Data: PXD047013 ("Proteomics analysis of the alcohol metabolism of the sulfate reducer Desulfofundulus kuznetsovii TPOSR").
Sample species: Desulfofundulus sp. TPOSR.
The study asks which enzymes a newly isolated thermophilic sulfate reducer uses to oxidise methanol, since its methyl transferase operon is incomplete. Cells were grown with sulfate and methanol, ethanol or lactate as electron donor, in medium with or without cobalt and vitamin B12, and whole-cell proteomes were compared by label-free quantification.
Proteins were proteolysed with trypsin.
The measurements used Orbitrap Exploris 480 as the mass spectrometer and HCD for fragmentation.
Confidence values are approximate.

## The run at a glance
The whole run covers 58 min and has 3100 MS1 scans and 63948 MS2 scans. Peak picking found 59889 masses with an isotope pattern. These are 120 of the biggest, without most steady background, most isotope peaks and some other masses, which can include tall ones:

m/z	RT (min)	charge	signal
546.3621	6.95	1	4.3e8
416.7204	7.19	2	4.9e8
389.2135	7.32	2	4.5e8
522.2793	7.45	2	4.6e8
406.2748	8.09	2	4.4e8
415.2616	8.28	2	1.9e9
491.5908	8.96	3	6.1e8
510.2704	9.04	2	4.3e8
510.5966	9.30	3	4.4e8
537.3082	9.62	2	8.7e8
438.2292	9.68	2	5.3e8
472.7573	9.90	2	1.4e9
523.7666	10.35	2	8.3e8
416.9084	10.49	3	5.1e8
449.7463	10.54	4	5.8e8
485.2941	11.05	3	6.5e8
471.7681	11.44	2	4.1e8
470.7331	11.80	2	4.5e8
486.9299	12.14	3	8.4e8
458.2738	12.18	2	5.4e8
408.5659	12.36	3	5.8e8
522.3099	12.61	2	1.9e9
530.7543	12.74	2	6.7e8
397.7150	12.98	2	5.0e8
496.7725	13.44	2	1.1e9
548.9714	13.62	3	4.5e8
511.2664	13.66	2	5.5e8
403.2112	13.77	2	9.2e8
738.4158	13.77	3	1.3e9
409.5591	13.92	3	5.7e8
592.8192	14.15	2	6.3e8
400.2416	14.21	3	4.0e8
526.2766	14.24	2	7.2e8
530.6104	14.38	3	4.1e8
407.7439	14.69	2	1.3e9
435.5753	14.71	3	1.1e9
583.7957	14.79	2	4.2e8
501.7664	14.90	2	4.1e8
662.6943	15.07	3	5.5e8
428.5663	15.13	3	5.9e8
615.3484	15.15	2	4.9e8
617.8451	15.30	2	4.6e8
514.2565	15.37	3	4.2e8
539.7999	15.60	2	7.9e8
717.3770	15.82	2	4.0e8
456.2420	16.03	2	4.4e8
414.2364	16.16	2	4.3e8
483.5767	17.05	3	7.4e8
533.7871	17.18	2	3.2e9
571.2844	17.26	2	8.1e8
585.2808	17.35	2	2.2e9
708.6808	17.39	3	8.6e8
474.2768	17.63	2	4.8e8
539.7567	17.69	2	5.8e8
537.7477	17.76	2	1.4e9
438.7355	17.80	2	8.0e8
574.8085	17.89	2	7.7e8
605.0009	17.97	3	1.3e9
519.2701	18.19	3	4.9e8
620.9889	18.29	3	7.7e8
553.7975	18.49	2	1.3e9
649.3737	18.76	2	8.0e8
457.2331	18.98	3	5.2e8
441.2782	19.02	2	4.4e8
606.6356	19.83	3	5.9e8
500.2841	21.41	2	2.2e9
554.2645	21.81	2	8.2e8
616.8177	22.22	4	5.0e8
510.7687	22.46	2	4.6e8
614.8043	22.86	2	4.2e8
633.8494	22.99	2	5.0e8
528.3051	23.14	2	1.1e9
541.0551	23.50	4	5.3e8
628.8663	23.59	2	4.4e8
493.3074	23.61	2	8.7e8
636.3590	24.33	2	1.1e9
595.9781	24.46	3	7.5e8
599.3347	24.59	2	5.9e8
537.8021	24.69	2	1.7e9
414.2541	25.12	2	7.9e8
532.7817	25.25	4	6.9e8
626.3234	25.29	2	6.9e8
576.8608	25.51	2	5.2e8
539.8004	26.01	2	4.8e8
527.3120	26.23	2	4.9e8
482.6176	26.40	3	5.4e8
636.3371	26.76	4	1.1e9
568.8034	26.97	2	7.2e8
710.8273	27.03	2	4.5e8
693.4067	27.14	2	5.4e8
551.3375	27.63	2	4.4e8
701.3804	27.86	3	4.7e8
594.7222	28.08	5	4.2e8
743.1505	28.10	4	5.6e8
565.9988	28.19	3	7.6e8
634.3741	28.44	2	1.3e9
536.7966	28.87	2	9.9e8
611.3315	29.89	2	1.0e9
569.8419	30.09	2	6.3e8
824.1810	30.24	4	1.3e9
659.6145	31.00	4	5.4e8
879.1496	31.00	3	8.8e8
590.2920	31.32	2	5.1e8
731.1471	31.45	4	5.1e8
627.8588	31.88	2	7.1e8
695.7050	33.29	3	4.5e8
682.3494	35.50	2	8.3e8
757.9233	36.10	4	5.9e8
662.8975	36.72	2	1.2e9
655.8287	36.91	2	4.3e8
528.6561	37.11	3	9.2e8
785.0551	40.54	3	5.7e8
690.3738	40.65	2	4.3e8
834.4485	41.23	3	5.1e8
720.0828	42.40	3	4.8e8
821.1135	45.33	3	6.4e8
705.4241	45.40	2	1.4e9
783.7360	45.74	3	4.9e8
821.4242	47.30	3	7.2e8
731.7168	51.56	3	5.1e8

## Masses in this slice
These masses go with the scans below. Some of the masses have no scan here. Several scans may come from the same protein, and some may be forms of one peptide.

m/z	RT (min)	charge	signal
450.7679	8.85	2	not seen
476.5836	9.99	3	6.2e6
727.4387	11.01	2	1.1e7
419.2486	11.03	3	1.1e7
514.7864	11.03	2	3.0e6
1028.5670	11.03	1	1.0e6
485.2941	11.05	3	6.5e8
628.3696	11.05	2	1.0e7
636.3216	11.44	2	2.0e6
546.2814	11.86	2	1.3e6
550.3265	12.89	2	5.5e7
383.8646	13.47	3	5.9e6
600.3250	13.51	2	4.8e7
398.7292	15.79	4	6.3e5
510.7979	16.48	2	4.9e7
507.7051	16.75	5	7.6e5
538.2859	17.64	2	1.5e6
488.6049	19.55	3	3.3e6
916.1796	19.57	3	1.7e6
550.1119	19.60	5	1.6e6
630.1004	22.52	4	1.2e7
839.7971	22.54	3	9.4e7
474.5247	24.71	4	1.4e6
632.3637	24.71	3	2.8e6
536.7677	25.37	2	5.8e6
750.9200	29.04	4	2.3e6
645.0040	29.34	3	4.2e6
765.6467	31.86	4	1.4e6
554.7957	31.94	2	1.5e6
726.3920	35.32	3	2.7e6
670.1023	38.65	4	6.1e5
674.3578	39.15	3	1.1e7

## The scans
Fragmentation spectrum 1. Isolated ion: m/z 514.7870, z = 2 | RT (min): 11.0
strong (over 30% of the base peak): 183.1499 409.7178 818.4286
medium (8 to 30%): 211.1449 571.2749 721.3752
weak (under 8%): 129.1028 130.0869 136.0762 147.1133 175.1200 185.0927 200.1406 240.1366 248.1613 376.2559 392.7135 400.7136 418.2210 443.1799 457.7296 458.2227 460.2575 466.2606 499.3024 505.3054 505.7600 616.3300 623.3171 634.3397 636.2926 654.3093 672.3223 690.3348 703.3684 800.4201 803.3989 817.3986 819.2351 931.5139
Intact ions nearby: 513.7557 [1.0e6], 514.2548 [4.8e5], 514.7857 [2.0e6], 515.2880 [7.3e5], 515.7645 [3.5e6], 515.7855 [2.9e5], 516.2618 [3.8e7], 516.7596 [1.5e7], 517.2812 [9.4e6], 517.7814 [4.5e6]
Putative IDs:
  PLPSEEKTK (prob. 99%)
From: Co-chaperonin GroES (groES, A0A1M6E6F8, Desulfofundulus thermosubterraneus)
Assignments: 129.1028 = y1-H2O, 130.0869 = y1-NH3, 147.1133 = y1, 183.1499 = a2, 185.0927 = int. PS, 211.1449 = b2, 248.1613 = y2, 376.2559 = y3, 400.7136 = y7-H2O^2+, 409.7178 = y7^2+, 443.1799 = int. PSEE, 466.2606 = y8^2+, 505.3054 = y4, 571.2749 = int. PSEEK, 616.3300 = y5-H2O, 634.3397 = y5, 672.3223 = int. PSEEKT, 703.3684 = y6-H2O, 721.3752 = y6, 800.4201 = y7-H2O, 818.4286 = y7, 931.5139 = y8

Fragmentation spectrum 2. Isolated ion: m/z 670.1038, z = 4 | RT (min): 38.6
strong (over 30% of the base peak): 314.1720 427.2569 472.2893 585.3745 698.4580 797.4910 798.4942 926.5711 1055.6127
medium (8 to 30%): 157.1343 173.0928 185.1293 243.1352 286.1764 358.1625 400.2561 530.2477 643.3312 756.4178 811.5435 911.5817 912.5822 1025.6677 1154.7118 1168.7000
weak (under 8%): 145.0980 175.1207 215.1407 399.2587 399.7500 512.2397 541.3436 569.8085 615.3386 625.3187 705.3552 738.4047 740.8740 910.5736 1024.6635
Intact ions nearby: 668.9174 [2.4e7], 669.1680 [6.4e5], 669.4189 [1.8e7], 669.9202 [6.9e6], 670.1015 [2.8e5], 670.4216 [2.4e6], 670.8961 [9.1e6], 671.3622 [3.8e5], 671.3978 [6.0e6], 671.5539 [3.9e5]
Putative IDs:
  TGEDREIAILVATSGDTGKAALEGFR (prob. 60%)
From: Threonine synthase (SAMN02745219_00187, A0A1M6ALV0, Desulfofundulus thermosubterraneus), if the peptide is right
Assignments: 175.1207 = y1, 705.3552 = y14^2+, 740.8740 = y15^2+
Probable second peptide in the scan: ALEIIPVEVVVR, 2+, precursor 668.92. Ions: 185.1293 = b2, 314.1720 = b3, 427.2569 = b4, 797.4910 = y7, 910.5736 = y8

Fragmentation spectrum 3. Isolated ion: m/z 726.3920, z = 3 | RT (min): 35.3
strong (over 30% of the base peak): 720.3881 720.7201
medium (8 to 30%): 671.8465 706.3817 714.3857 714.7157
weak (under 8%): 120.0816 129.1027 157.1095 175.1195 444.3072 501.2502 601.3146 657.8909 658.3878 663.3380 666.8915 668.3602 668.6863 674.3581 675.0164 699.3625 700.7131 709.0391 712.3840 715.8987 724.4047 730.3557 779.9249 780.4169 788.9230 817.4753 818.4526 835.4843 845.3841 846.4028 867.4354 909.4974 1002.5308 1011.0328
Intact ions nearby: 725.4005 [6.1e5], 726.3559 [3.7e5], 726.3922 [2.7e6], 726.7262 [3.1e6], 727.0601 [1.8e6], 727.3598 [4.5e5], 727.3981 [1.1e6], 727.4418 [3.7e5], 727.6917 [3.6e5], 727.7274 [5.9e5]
Putative IDs:
  RVMVDEDRLLDYLDRIR (prob. 99%)
From: ATPase (SAMN02745219_02880, A0A1M6KGH9, Desulfofundulus thermosubterraneus)
Assignments: 157.1095 = y1-H2O, 175.1195 = y1, 444.3072 = y3, 501.2502 = b8^2+, 601.3146 = b5, 657.8909 = y10-H2O^2+, 658.3878 = y10-NH3^2+, 663.3380 = b11-NH3^2+, 666.8915 = y10^2+, 671.8465 = b11^2+, 674.3581 = y16^3+, 715.8987 = y11-NH3^2+, 720.3881 = precursor-H2O^3+, 720.7201 = precursor-NH3^3+, 724.4047 = y11^2+, 730.3557 = b6, 779.9249 = y12-H2O^2+, 780.4169 = y12-NH3^2+, 788.9230 = y12^2+, 817.4753 = y6-H2O, 818.4526 = y6-NH3, 835.4843 = y6, 845.3841 = b7, 867.4354 = b14^2+, 1002.5308 = y16-NH3^2+, 1011.0328 = y16^2+

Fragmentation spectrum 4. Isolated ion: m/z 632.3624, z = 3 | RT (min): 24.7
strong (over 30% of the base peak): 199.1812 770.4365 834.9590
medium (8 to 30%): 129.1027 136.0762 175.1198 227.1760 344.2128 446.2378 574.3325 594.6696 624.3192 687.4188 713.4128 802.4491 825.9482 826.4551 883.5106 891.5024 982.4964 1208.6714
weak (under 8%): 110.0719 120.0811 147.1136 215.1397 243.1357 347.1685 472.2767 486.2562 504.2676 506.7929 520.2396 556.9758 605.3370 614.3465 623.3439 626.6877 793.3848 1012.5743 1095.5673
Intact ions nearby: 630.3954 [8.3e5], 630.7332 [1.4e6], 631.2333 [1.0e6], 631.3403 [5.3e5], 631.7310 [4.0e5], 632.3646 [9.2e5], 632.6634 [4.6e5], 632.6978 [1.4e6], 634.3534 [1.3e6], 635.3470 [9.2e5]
Putative IDs:
  LLENGTRVPIDLKVGDR (prob. 99%)
From: Co-chaperonin GroES (groES, A0A1M6E6F8, Desulfofundulus thermosubterraneus)
Assignments: 175.1198 = y1, 199.1812 = a2, 215.1397 = int. LE-CO, 227.1760 = b2, 243.1357 = int. LE, 344.2128 = y6^2+, 347.1685 = y3, 446.2378 = y4, 506.7929 = y9^2+, 556.9758 = y15^3+, 574.3325 = y5, 594.6696 = y16^3+, 626.6877 = precursor-NH3^3+, 687.4188 = y6, 713.4128 = y13^2+, 770.4365 = y14^2+, 802.4491 = y7, 825.9482 = y15-H2O^2+, 826.4551 = y15-H2O^2+ isotope, 834.9590 = y15^2+, 883.5106 = b8, 891.5024 = y16^2+, 1012.5743 = y9, 1208.6714 = b11

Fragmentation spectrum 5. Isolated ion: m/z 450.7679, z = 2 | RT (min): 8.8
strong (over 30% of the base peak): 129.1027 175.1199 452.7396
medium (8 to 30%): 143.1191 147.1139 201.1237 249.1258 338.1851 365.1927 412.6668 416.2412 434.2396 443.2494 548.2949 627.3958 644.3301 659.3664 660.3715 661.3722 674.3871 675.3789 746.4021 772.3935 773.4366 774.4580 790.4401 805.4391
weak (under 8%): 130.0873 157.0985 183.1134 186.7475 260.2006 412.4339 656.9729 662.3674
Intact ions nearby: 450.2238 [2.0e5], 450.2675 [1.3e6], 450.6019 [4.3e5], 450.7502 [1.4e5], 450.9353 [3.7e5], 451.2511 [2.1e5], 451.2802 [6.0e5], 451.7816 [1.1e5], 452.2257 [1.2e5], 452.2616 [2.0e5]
Putative IDs: unidentified

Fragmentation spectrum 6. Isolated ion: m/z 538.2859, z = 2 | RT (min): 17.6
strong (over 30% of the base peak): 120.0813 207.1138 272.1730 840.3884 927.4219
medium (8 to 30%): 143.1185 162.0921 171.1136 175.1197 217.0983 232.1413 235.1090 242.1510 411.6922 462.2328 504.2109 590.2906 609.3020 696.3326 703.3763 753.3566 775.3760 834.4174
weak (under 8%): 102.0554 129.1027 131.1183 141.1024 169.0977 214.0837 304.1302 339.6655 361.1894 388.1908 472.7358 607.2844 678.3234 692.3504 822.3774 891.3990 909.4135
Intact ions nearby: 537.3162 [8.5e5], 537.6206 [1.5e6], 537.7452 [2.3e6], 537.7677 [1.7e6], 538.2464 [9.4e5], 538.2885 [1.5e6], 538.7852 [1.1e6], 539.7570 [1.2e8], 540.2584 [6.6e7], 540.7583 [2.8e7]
Putative IDs:
  LQMITQEGR (prob. 90%)
From: Threonine synthase (SAMN02745219_00187, A0A1M6ALV0, Desulfofundulus thermosubterraneus)
Assignments: 102.0554 = immonium E, 175.1197 = y1, 232.1413 = y2, 242.1510 = b2, 472.7358 = y8-H2O^2+, 590.2906 = y5, 703.3763 = y6, 834.4174 = y7
Probable second peptide in the scan: FSSGSFTEGR, 2+, precursor 537.75. Ions: 235.1090 = b2, 462.2328 = y4, 609.3020 = y5, 696.3326 = y6, 753.3566 = y7, 840.3884 = y8, 927.4219 = y9

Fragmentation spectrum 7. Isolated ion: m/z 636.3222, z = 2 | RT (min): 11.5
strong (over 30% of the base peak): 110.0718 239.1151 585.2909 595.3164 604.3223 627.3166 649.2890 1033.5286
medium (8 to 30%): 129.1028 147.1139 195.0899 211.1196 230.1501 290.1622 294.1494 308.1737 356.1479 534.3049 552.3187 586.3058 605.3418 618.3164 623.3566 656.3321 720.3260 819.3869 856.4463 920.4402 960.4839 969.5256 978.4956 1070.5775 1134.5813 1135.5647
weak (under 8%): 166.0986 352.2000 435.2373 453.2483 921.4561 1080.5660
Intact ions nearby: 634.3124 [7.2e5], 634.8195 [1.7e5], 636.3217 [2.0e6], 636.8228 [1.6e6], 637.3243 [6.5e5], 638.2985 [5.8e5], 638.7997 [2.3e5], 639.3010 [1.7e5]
Putative IDs:
  HTLTVAPEEM(+15.99)K (prob. 99%)
From: Threonine synthase (SAMN02745219_00187, A0A1M6ALV0, Desulfofundulus thermosubterraneus)
Assignments: 110.0718 = immonium H, 129.1028 = y1-H2O, 147.1139 = y1, 211.1196 = a2, 230.1501 = y2-CH4SO, 239.1151 = b2, 294.1494 = y2, 352.2000 = b3, 356.1479 = int. PEE, 435.2373 = b4-H2O, 453.2483 = b4, 534.3049 = b5-H2O, 552.3187 = b5, 585.2909 = y5-CH4SO, 604.3223 = precursor-CH4SO^2+, 605.3418 = b6-H2O, 623.3566 = b6, 627.3166 = precursor-H2O^2+, 649.2890 = y5, 656.3321 = y6-CH4SO, 720.3260 = y6, 819.3869 = y7, 856.4463 = y8-CH4SO, 920.4402 = y8, 960.4839 = b9-H2O, 969.5256 = y9-CH4SO, 978.4956 = b9, 1033.5286 = y9, 1070.5775 = y10-CH4SO, 1134.5813 = y10

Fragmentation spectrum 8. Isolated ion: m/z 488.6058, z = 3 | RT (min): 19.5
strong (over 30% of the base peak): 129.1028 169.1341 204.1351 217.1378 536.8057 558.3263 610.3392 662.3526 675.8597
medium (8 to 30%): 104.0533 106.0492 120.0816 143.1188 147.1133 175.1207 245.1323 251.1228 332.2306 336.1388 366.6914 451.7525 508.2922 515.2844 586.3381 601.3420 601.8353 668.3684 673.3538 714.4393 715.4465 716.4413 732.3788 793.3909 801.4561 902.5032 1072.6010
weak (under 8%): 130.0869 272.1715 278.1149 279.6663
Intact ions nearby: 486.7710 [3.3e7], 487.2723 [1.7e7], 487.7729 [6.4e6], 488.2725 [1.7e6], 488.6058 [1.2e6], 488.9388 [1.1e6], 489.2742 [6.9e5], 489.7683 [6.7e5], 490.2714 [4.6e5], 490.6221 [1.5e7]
Putative IDs:
  IMFGLTKDPEKGK (prob. 99%)
From: DUF4264 domain-containing protein (SAMN02745219_00904, A0A1M6DG56, Desulfofundulus thermosubterraneus)
Assignments: 104.0533 = immonium M, 120.0816 = immonium F, 129.1028 = y1-H2O, 130.0869 = y1-NH3, 147.1133 = y1, 204.1351 = y2, 217.1378 = a2, 245.1323 = b2, 279.6663 = y5^2+, 332.2306 = y3, 336.1388 = int. MFG, 451.7525 = y8^2+, 508.2922 = y9^2+, 536.8057 = y10^2+, 558.3263 = y5, 610.3392 = y11^2+, 673.3538 = y6, 675.8597 = y12^2+, 801.4561 = y7, 902.5032 = y8, 1072.6010 = y10

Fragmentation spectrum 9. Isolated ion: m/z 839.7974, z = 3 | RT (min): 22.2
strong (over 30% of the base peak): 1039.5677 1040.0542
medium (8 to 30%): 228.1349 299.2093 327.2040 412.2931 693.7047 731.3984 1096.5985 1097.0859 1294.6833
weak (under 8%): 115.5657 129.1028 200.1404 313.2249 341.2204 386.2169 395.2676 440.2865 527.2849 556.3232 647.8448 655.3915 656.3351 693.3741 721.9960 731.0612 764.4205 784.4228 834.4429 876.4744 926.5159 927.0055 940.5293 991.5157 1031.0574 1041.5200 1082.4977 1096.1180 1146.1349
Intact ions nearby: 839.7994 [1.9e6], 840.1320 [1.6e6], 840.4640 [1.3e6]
Putative IDs:
  GGIVLPETAKEKPQEGEVVAVGPGR (prob. 90%)
From: Co-chaperonin GroES (groES, A0A1M6E6F8, Desulfofundulus thermosubterraneus)
Assignments: 200.1404 = a3, 228.1349 = b3, 299.2093 = a4, 327.2040 = b4, 386.2169 = y4, 412.2931 = a5, 440.2865 = b5, 527.2849 = int. PETAK, 556.3232 = y6, 647.8448 = y13^2+, 655.3915 = y7, 926.5159 = y18^2+, 940.5293 = y10, 1294.6833 = y13

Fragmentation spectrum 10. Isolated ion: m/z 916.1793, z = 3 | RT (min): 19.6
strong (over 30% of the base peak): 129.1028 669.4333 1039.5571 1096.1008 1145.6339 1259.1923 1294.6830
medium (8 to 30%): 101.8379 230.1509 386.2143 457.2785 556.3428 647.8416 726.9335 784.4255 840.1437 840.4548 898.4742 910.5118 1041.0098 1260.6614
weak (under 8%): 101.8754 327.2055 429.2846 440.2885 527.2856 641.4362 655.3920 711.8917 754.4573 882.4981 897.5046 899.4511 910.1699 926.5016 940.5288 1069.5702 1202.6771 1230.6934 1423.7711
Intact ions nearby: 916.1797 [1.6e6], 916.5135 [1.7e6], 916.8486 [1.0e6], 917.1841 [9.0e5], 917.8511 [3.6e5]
Compared with scan 9, the neutral mass is about 229.15 Da heavier. Shared peaks include scan 9's y4, y7, y10, y13, y13^2+ and y18^2+. Shifted by that mass: scan 9's b3 to 457.2785 (b5 here), b4 to 556.3428 (b6 here), b5 to 669.4333 (b7 here).
Putative IDs:
  TKGGIVLPETAKEKPQEGEVVAVGPGR (prob. 99%)
From: Co-chaperonin GroES (groES, A0A1M6E6F8, Desulfofundulus thermosubterraneus)
Assignments: 230.1509 = b2, 327.2055 = int. GGIV, 386.2143 = y4, 429.2846 = a5, 457.2785 = b5, 527.2856 = int. PETAK, 556.3428 = b6, 641.4362 = a7, 647.8416 = y13^2+, 655.3920 = y7, 669.4333 = b7, 711.8917 = y14^2+, 726.9335 = b14^2+, 754.4573 = y8, 840.4548 = y16^2+, 882.4981 = y26^3+, 910.1699 = precursor-H2O^3+, 910.5118 = precursor-NH3^3+, 926.5016 = y18^2+, 940.5288 = y10, 1039.5571 = y20^2+, 1069.5702 = y11, 1096.1008 = b21^2+, 1145.6339 = y22^2+, 1230.6934 = y24^2+, 1259.1923 = y25^2+, 1294.6830 = y13

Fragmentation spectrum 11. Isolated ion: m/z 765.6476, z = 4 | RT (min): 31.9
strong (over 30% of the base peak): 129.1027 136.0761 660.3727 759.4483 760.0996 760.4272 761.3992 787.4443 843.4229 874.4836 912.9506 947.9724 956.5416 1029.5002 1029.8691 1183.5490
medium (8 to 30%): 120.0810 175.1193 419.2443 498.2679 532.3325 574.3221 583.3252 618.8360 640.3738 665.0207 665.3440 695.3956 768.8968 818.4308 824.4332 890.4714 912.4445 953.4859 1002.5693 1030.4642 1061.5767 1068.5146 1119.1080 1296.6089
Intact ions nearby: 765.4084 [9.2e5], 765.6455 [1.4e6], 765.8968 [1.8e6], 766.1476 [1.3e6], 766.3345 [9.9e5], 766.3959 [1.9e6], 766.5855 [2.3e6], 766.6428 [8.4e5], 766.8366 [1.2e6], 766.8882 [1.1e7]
Putative IDs:
  VGDRVLFSKYAGNEVKIDDEEYLIMR (prob. 99%)
From: Co-chaperonin GroES (groES, A0A1M6E6F8, Desulfofundulus thermosubterraneus)
Assignments: 120.0810 = immonium F, 129.1027 = a2, 136.0761 = immonium Y, 175.1193 = y1, 419.2443 = y3, 532.3325 = y4, 574.3221 = b10-H2O^2+, 583.3252 = b10^2+, 618.8360 = b11^2+, 640.3738 = b6, 695.3956 = y5, 761.3992 = precursor-NH3^4+, 768.8968 = b14^2+, 787.4443 = b7, 818.4308 = b15^2+, 824.4332 = y6, 843.4229 = b22^3+, 874.4836 = b8, 912.4445 = y15^2+, 912.9506 = y15^2+ isotope, 947.9724 = y16^2+, 953.4859 = y7, 1002.5693 = b9, 1029.5002 = y17^2+, 1068.5146 = y8, 1183.5490 = y9, 1296.6089 = y10

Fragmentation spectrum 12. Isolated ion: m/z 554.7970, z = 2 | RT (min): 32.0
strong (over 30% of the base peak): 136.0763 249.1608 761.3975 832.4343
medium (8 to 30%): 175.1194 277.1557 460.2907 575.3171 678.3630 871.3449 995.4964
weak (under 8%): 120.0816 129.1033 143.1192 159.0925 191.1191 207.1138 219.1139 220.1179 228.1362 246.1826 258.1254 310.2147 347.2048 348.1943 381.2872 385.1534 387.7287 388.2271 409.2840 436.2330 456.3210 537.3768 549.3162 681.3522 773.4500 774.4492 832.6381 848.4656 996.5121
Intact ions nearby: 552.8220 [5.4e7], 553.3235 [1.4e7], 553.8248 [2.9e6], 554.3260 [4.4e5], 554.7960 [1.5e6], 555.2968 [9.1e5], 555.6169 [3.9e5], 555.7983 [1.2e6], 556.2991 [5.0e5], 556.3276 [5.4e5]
Putative IDs:
  LYAWDLATR (prob. 99%)
From: Predicted amidohydrolase (SAMN02745219_00683, A0A1M6CIB7, Desulfofundulus thermosubterraneus)
Assignments: 136.0763 = immonium Y, 159.0925 = immonium W, 175.1194 = y1, 249.1608 = a2, 258.1254 = int. AW, 277.1557 = b2, 347.2048 = y3, 348.1943 = b3, 460.2907 = y4, 575.3171 = y5, 761.3975 = y6, 832.4343 = y7, 995.4964 = y8

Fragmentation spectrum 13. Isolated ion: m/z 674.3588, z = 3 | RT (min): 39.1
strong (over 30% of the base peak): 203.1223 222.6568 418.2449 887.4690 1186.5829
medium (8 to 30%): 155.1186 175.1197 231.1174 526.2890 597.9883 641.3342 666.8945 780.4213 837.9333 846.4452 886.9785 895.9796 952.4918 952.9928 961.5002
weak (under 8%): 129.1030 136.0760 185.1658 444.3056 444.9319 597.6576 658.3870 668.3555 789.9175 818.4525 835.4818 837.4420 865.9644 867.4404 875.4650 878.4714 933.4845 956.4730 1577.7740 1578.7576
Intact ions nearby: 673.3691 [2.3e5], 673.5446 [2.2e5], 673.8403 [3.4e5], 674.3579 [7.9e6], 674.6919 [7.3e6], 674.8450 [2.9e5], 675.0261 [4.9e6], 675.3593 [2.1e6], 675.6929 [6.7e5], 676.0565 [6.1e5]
Against scan 3, this peptide measures about 156.10 Da lighter. The peaks in common include that scan's y1, y3, y6 and y10^2+.
Putative IDs:
  VMVDEDRLLDYLDRIR (prob. 99%)
From: ATPase (SAMN02745219_02880, A0A1M6KGH9, Desulfofundulus thermosubterraneus)
Assignments: 136.0760 = immonium Y, 175.1197 = y1, 203.1223 = a2, 222.6568 = y3^2+, 231.1174 = b2, 418.2449 = y6^2+, 444.3056 = y3, 597.6576 = y14^3+, 597.9883 = y14^3+ isotope, 641.3342 = y15^3+, 658.3870 = y10-NH3^2+, 666.8945 = y10^2+, 668.3555 = precursor-H2O^3+, 780.4213 = y12-NH3^2+, 818.4525 = y6-NH3, 835.4818 = y6, 837.4420 = y13-H2O^2+, 837.9333 = y13-NH3^2+, 846.4452 = y13^2+, 867.4404 = b14^2+, 886.9785 = y14-H2O^2+, 887.4690 = y14-NH3^2+, 895.9796 = y14^2+, 933.4845 = y7-NH3, 952.4918 = y15-H2O^2+, 952.9928 = y15-NH3^2+, 961.5002 = y15^2+, 1186.5829 = b10, 1577.7740 = b13

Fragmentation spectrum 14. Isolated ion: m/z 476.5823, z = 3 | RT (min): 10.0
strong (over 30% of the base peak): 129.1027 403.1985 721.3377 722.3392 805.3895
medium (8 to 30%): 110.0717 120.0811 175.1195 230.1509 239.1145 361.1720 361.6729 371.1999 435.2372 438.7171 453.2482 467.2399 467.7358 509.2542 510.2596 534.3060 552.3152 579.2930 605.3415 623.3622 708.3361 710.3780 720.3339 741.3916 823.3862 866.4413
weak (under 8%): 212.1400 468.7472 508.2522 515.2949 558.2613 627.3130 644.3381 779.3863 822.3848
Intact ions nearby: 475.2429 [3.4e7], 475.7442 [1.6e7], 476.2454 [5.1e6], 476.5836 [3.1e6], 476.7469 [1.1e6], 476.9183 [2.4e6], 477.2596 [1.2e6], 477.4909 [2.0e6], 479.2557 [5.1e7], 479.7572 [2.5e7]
Relative to scan 7, the neutral mass is about 156.10 Da heavier. Shared peaks include that scan's b2, b4 and b5. Moved by the same mass: scan 7's y5 to 805.3895 (y6 here).
Putative IDs:
  HTLTVAPEEM(+15.99)KR (prob. 99%)
From: Threonine synthase (SAMN02745219_00187, A0A1M6ALV0, Desulfofundulus thermosubterraneus)
Assignments: 110.0717 = immonium H, 175.1195 = y1, 239.1145 = b2, 371.1999 = y6-CH4SO^2+, 403.1985 = y6^2+, 435.2372 = b4-H2O, 438.7171 = y7^2+, 453.2482 = b4, 515.2949 = y4-CH4SO, 534.3060 = b5-H2O, 552.3152 = b5, 579.2930 = y4, 605.3415 = b6-H2O, 627.3130 = b11^2+, 644.3381 = y5-CH4SO, 708.3361 = y5, 741.3916 = y6-CH4SO, 805.3895 = y6

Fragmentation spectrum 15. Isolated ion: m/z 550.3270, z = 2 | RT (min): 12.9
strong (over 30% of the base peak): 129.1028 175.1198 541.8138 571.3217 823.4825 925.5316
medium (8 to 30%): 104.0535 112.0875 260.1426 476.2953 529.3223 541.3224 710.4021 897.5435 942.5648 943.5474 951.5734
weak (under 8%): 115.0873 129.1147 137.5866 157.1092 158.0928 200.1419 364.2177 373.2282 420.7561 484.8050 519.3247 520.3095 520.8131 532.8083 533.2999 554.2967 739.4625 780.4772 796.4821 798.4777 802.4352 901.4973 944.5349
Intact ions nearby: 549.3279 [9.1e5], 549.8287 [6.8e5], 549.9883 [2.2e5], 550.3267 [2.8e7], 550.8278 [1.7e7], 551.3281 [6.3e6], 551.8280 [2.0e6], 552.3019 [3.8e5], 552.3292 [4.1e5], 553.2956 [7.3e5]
Putative IDs:
  MKIRPLGER (prob. 99%)
From: Co-chaperonin GroES (groES, A0A1M6E6F8, Desulfofundulus thermosubterraneus)
Assignments: 104.0535 = immonium M, 112.0875 = immonium R-NH3, 129.1147 = immonium R, 157.1092 = y1-H2O, 158.0928 = y1-NH3, 175.1198 = y1, 260.1426 = b2, 364.2177 = y6^2+, 373.2282 = b3, 420.7561 = y7^2+, 476.2953 = y8-NH3^2+, 484.8050 = y8^2+, 529.3223 = b4, 541.3224 = precursor-H2O^2+, 541.8138 = precursor-NH3^2+, 554.2967 = y5-NH3, 571.3217 = y5, 710.4021 = y6-NH3, 739.4625 = b6, 796.4821 = b7, 823.4825 = y7-NH3, 925.5316 = b8, 951.5734 = y8-NH3

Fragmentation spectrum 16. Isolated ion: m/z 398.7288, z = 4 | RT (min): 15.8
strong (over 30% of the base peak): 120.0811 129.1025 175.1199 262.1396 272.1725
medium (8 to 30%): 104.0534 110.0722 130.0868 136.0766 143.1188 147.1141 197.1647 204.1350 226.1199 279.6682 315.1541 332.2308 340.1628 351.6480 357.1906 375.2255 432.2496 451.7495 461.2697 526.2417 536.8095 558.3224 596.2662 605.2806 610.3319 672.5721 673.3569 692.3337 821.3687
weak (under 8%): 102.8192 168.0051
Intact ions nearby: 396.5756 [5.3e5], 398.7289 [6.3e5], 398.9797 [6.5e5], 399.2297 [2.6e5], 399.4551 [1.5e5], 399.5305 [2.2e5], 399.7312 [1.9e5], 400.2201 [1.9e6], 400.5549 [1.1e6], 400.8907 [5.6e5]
Relative to scan 8, this peptide measures about 128.09 Da heavier. Shared peaks include scan 8's y2, y3, y5, y5^2+, y6, y8^2+, y10^2+ and y11^2+.
Putative IDs:
  KIMFGLTKDPEKGK (prob. 99%)
From: DUF4264 domain-containing protein (SAMN02745219_00904, A0A1M6DG56, Desulfofundulus thermosubterraneus)
Assignments: 104.0534 = immonium M, 120.0811 = immonium F, 129.1025 = y1-H2O, 130.0868 = y1-NH3, 147.1141 = y1, 204.1350 = y2, 279.6682 = y5^2+, 332.2308 = y3, 451.7495 = y8^2+, 461.2697 = y4, 536.8095 = y10^2+, 558.3224 = y5, 610.3319 = y11^2+, 673.3569 = y6

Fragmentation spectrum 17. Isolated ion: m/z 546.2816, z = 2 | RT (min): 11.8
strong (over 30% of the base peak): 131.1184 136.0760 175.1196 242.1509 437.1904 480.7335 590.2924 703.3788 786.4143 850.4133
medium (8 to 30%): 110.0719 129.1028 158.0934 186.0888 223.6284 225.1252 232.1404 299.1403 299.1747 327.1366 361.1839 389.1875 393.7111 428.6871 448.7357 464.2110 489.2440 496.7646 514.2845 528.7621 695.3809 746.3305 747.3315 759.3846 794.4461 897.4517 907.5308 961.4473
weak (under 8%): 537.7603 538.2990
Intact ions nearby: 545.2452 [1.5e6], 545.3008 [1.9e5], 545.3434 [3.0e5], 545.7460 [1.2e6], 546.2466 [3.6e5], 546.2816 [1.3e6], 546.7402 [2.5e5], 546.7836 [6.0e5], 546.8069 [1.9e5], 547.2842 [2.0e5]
Against scan 6, the neutral mass is about 15.99 Da heavier. The peaks in common include that scan's b2, y1, y2, y5 and y6. Shifted by that mass: that scan's y7 to 850.4133.
Putative IDs:
  LQM(+15.99)ITQEGR (prob. 99%)
From: Threonine synthase (SAMN02745219_00187, A0A1M6ALV0, Desulfofundulus thermosubterraneus)
Assignments: 158.0934 = y1-NH3, 175.1196 = y1, 225.1252 = b2-NH3, 232.1404 = y2, 242.1509 = b2, 361.1839 = y3, 389.1875 = b3, 480.7335 = y8-H2O^2+, 489.2440 = y4, 514.2845 = precursor-CH4SO^2+, 590.2924 = y5, 703.3788 = y6, 786.4143 = y7-CH4SO, 850.4133 = y7, 961.4473 = y8-NH3

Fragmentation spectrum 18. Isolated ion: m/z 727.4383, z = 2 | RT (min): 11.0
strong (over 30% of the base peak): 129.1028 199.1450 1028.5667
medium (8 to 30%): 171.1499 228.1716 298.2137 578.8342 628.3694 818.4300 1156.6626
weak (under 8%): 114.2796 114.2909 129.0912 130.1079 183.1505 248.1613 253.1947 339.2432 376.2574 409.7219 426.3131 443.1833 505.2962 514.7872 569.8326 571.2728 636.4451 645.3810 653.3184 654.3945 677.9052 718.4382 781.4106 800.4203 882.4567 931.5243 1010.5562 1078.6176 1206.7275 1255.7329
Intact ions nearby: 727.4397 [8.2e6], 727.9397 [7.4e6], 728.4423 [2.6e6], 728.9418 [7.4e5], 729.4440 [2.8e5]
Compared with scan 1, this peptide measures about 425.30 Da heavier. Recurring here: that scan's y2, y3, y4, y7 and y7^2+. Shifted by that mass: scan 1's b2 to 636.4451 (b6 here).
Putative IDs:
  VVVKPLPSEEKTK (prob. 99%)
From: Co-chaperonin GroES (groES, A0A1M6E6F8, Desulfofundulus thermosubterraneus)
Assignments: 129.1028 = y1-H2O, 130.1079 = y1-H2O isotope, 171.1499 = a2, 199.1450 = b2, 228.1716 = int. VK, 248.1613 = y2, 298.2137 = b3, 339.2432 = int. KPL, 376.2574 = y3, 409.7219 = y7^2+, 426.3131 = b4, 505.2962 = y4, 514.7872 = y9^2+, 569.8326 = y10-H2O^2+, 571.2728 = int. PSEEK, 578.8342 = y10^2+, 628.3694 = y11^2+, 636.4451 = b6, 645.3810 = b12-H2O^2+, 653.3184 = int. PLPSEE, 677.9052 = y12^2+, 718.4382 = precursor-H2O^2+, 800.4203 = y7-H2O, 818.4300 = y7, 1010.5562 = y9-H2O, 1028.5667 = y9, 1078.6176 = b10, 1156.6626 = y10, 1255.7329 = y11

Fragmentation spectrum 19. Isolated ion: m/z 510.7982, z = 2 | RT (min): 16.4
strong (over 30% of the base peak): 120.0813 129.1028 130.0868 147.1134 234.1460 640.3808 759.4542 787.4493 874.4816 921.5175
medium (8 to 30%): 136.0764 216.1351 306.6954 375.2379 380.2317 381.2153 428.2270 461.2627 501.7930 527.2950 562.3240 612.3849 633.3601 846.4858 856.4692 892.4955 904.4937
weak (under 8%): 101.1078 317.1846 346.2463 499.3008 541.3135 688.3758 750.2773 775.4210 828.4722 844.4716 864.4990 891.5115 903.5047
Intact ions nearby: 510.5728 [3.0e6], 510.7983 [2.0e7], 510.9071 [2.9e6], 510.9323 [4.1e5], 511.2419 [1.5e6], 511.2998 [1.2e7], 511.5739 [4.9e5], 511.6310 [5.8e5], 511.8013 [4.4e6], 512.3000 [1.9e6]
Compared with scan 11, this peptide measures about 2038.98 Da lighter. Shared peaks include scan 11's b6, b7 and b8.
Putative IDs:
  VGDRVLFSK (prob. 99%)
From: Co-chaperonin GroES (groES, A0A1M6E6F8, Desulfofundulus thermosubterraneus)
Assignments: 101.1078 = immonium K, 120.0813 = immonium F, 129.1028 = a2, 130.0868 = y1-NH3, 147.1134 = y1, 216.1351 = y2-H2O, 234.1460 = y2, 375.2379 = y6^2+, 381.2153 = y3, 428.2270 = b4, 461.2627 = y8^2+, 499.3008 = a5, 501.7930 = precursor-H2O^2+, 527.2950 = b5, 612.3849 = a6, 640.3808 = b6, 759.4542 = a7, 787.4493 = b7, 846.4858 = y7-H2O, 856.4692 = b8-H2O, 864.4990 = y7, 874.4816 = b8, 903.5047 = y8-H2O, 904.4937 = y8-NH3, 921.5175 = y8

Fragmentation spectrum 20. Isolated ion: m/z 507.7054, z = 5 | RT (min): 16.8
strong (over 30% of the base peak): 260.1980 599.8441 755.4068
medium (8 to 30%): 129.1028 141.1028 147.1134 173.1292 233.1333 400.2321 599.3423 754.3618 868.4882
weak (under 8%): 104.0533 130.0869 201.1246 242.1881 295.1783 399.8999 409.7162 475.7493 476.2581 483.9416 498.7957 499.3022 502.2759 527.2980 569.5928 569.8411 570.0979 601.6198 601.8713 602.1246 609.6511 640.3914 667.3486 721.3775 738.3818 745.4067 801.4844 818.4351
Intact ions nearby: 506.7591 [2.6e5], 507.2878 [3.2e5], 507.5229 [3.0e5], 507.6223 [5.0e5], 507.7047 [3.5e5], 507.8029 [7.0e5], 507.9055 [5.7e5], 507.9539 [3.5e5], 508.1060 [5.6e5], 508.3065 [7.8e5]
Relative to scan 1, this peptide measures about 1505.93 Da heavier. Recurring here: scan 1's y1, y6, y7 and y7^2+.
Putative IDs:
  MKIRPLGERVVVKPLPSEEKTK (prob. 60%)
From: Co-chaperonin GroES (groES, A0A1M6E6F8, Desulfofundulus thermosubterraneus), if the peptide is right
Assignments: 104.0533 = immonium M, 129.1028 = y1-H2O, 130.0869 = y1-NH3, 147.1134 = y1, 409.7162 = y7^2+, 569.8411 = y10-H2O^2+, 599.3423 = y16^3+, 640.3914 = b11^2+, 721.3775 = y6, 818.4351 = y7

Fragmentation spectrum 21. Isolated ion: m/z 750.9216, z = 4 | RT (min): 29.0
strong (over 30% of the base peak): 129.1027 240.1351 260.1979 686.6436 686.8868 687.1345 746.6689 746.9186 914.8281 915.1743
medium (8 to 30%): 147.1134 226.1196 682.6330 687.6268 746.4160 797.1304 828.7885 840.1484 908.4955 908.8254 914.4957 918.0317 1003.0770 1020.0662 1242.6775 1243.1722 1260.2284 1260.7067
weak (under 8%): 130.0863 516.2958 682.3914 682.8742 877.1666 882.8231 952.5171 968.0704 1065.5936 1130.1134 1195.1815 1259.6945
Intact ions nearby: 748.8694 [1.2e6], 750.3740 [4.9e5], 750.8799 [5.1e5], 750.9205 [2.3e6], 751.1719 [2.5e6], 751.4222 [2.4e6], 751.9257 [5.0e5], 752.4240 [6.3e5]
Putative IDs:
  EKPQEGEVVAVGPGRLLENGTRVPIDLK (prob. 90%)
From: Co-chaperonin GroES (groES, A0A1M6E6F8, Desulfofundulus thermosubterraneus)
Assignments: 129.1027 = y1-H2O, 130.0863 = y1-NH3, 147.1134 = y1, 240.1351 = b2-H2O, 260.1979 = y2, 746.4160 = precursor-H2O^4+, 746.6689 = precursor-NH3^4+, 746.9186 = precursor-NH3^4+ isotope, 797.1304 = y23^3+, 840.1484 = y24^3+, 882.8231 = y25^3+, 914.4957 = b26^3+, 914.8281 = b26^3+ isotope, 915.1743 = y26^3+, 918.0317 = y17^2+, 1003.0770 = y19^2+, 1195.1815 = y23^2+, 1259.6945 = y24^2+

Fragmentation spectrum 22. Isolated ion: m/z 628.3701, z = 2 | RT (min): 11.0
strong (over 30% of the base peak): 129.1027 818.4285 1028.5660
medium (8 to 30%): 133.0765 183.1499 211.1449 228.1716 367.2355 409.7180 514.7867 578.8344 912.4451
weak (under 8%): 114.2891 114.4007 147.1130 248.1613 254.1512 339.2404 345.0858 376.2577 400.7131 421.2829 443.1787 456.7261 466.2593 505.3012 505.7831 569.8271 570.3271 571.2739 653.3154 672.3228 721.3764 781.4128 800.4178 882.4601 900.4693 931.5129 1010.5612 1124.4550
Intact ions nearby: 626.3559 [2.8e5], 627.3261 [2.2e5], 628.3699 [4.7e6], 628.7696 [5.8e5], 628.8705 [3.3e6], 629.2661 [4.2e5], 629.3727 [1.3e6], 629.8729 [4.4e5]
Compared with scan 18, the neutral mass is about 198.14 Da lighter. Recurring here: that scan's y2, y3, y4, y7, y7^2+, y9, y9^2+ and y10^2+. Moved by the same mass: that scan's b4 to 228.1716 (b2 here).
Putative IDs:
  VKPLPSEEKTK (prob. 99%)
From: Co-chaperonin GroES (groES, A0A1M6E6F8, Desulfofundulus thermosubterraneus)
Assignments: 129.1027 = y1-H2O, 147.1130 = y1, 211.1449 = b2-NH3, 228.1716 = b2, 248.1613 = y2, 339.2404 = int. KPL, 376.2577 = y3, 400.7131 = y7-H2O^2+, 409.7180 = y7^2+, 421.2829 = b4-NH3, 443.1787 = int. PSEE, 466.2593 = y8^2+, 505.3012 = y4, 505.7831 = y9-H2O^2+, 514.7867 = y9^2+, 569.8271 = y10-H2O^2+, 570.3271 = y10-NH3^2+, 571.2739 = int. PSEEK, 578.8344 = y10^2+, 653.3154 = int. PLPSEE, 672.3228 = int. PSEEKT, 721.3764 = y6, 800.4178 = y7-H2O, 818.4285 = y7, 931.5129 = y8, 1010.5612 = y9-H2O, 1028.5660 = y9

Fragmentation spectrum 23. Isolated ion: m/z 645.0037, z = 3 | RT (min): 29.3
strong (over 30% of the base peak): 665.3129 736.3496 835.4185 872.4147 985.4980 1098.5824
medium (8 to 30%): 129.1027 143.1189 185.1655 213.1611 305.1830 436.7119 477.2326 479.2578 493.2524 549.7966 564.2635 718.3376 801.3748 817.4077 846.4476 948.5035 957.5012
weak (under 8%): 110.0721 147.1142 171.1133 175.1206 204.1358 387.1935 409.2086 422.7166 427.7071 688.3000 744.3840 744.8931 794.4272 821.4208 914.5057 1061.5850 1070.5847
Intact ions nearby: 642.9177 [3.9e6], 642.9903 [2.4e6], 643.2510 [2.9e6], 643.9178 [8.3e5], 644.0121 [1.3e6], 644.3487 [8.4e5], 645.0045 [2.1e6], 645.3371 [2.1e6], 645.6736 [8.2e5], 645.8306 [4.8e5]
Putative IDs:
  TGEDREIAILVATSGDTGK (prob. 99%)
From: Threonine synthase (SAMN02745219_00187, A0A1M6ALV0, Desulfofundulus thermosubterraneus)
Assignments: 129.1027 = y1-H2O, 143.1189 = int. VA-CO, 147.1142 = y1, 171.1133 = int. VA, 185.1655 = int. LV-CO, 204.1358 = y2, 213.1611 = int. LV, 305.1830 = y3, 409.2086 = y9-H2O^2+, 427.7071 = b8-H2O^2+, 436.7119 = b8^2+, 477.2326 = y5, 493.2524 = b9^2+, 549.7966 = b10^2+, 564.2635 = y6, 665.3129 = y7, 718.3376 = y8-H2O, 736.3496 = y8, 801.3748 = b7, 817.4077 = y9-H2O, 835.4185 = y9, 872.4147 = b8, 948.5035 = y10, 957.5012 = a9, 985.4980 = b9, 1061.5850 = y11, 1070.5847 = a10, 1098.5824 = b10

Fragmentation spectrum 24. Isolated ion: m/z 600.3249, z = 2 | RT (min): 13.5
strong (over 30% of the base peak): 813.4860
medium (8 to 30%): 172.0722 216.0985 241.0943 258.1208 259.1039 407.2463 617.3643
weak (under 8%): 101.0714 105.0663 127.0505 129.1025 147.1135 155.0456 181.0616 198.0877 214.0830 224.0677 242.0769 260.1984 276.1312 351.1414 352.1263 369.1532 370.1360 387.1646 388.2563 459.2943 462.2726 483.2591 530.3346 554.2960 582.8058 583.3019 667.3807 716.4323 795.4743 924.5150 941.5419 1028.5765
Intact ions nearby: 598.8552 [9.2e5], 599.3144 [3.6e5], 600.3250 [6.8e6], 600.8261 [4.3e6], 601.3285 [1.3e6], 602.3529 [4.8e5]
Putative IDs:
  GNSQPVSAAGAIK (prob. 99%)
From: Threonine synthase (SAMN02745219_00187, A0A1M6ALV0, Desulfofundulus thermosubterraneus)
Assignments: 101.0714 = immonium Q, 129.1025 = y1-H2O, 147.1135 = y1, 155.0456 = b2-NH3, 172.0722 = b2, 198.0877 = int. SQ-H2O, 216.0985 = int. SQ, 241.0943 = b3-H2O, 242.0769 = b3-NH3, 259.1039 = b3, 260.1984 = y2, 369.1532 = b4-H2O, 370.1360 = b4-NH3, 387.1646 = b4, 388.2563 = y4, 407.2463 = y9^2+, 459.2943 = y5, 462.2726 = y10-H2O^2+, 483.2591 = int. PVSAAG, 530.3346 = y6, 617.3643 = y7, 716.4323 = y8, 795.4743 = y9-H2O, 813.4860 = y9, 924.5150 = y10-NH3, 941.5419 = y10, 1028.5765 = y11

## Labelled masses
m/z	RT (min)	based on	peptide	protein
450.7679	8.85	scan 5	unassigned	-
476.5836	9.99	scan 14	HTLTVAPEEM(+15.99)KR	Threonine synthase (A0A1M6ALV0)
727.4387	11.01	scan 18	VVVKPLPSEEKTK	groES
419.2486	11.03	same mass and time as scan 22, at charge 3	VKPLPSEEKTK	groES
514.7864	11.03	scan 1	PLPSEEKTK	groES
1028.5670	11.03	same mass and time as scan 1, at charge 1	PLPSEEKTK	groES
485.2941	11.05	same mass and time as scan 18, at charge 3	VVVKPLPSEEKTK	groES
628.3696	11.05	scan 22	VKPLPSEEKTK	groES
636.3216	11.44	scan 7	HTLTVAPEEM(+15.99)K	Threonine synthase (A0A1M6ALV0)
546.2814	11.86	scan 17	LQM(+15.99)ITQEGR	Threonine synthase (A0A1M6ALV0)
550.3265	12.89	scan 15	MKIRPLGER	groES
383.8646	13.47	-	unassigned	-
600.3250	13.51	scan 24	GNSQPVSAAGAIK	Threonine synthase (A0A1M6ALV0)
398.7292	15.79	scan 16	KIMFGLTKDPEKGK	DUF4264 domain-containing protein (A0A1M6DG56)
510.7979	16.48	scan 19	VGDRVLFSK	groES
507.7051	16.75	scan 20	MKIRPLGERVVVKPLPSEEKTK (uncertain)	groES, if the peptide is right
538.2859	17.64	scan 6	LQMITQEGR	Threonine synthase (A0A1M6ALV0)
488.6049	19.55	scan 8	IMFGLTKDPEKGK	DUF4264 domain-containing protein (A0A1M6DG56)
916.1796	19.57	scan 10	TKGGIVLPETAKEKPQEGEVVAVGPGR	groES
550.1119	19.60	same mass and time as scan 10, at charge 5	TKGGIVLPETAKEKPQEGEVVAVGPGR	groES
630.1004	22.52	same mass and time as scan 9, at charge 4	GGIVLPETAKEKPQEGEVVAVGPGR	groES
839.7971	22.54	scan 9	GGIVLPETAKEKPQEGEVVAVGPGR	groES
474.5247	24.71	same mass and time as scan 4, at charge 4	LLENGTRVPIDLKVGDR	groES
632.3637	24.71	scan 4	LLENGTRVPIDLKVGDR	groES
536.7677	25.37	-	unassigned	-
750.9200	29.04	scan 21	EKPQEGEVVAVGPGRLLENGTRVPIDLK	groES
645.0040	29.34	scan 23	TGEDREIAILVATSGDTGK	Threonine synthase (A0A1M6ALV0)
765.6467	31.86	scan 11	VGDRVLFSKYAGNEVKIDDEEYLIMR	groES
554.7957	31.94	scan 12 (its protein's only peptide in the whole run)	LYAWDLATR	Predicted amidohydrolase (A0A1M6CIB7) (rests on one peptide)
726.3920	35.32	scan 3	RVMVDEDRLLDYLDRIR	ATPase (A0A1M6KGH9)
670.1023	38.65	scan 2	TGEDREIAILVATSGDTGKAALEGFR (uncertain)	Threonine synthase (A0A1M6ALV0), if the peptide is right
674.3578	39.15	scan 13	VMVDEDRLLDYLDRIR	ATPase (A0A1M6KGH9)

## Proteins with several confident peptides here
- Scans 1, 4, 9, 10, 11, 15, 18, 19, 21 and 22: 10 peptides of Co-chaperonin GroES (groES, A0A1M6E6F8, Desulfofundulus thermosubterraneus). These scans cover residues 1-86 of its 96 residues. Scan 20 may belong here too.
- Scans 3 and 13: 2 peptides of ATPase (SAMN02745219_02880, A0A1M6KGH9, Desulfofundulus thermosubterraneus). These scans cover residues 25-41 of its 160 residues.
- Scans 6, 7, 14, 17, 23 and 24: 5 peptides of Threonine synthase (SAMN02745219_00187, A0A1M6ALV0, Desulfofundulus thermosubterraneus). These scans cover residues 8-20, 131-149, 178-186 and 480-491 of its 501 residues. Scan 2 may belong here too.
- Scans 8 and 16: 2 peptides of DUF4264 domain-containing protein (SAMN02745219_00904, A0A1M6DG56, Desulfofundulus thermosubterraneus). These scans cover residues 37-50 of its 58 residues.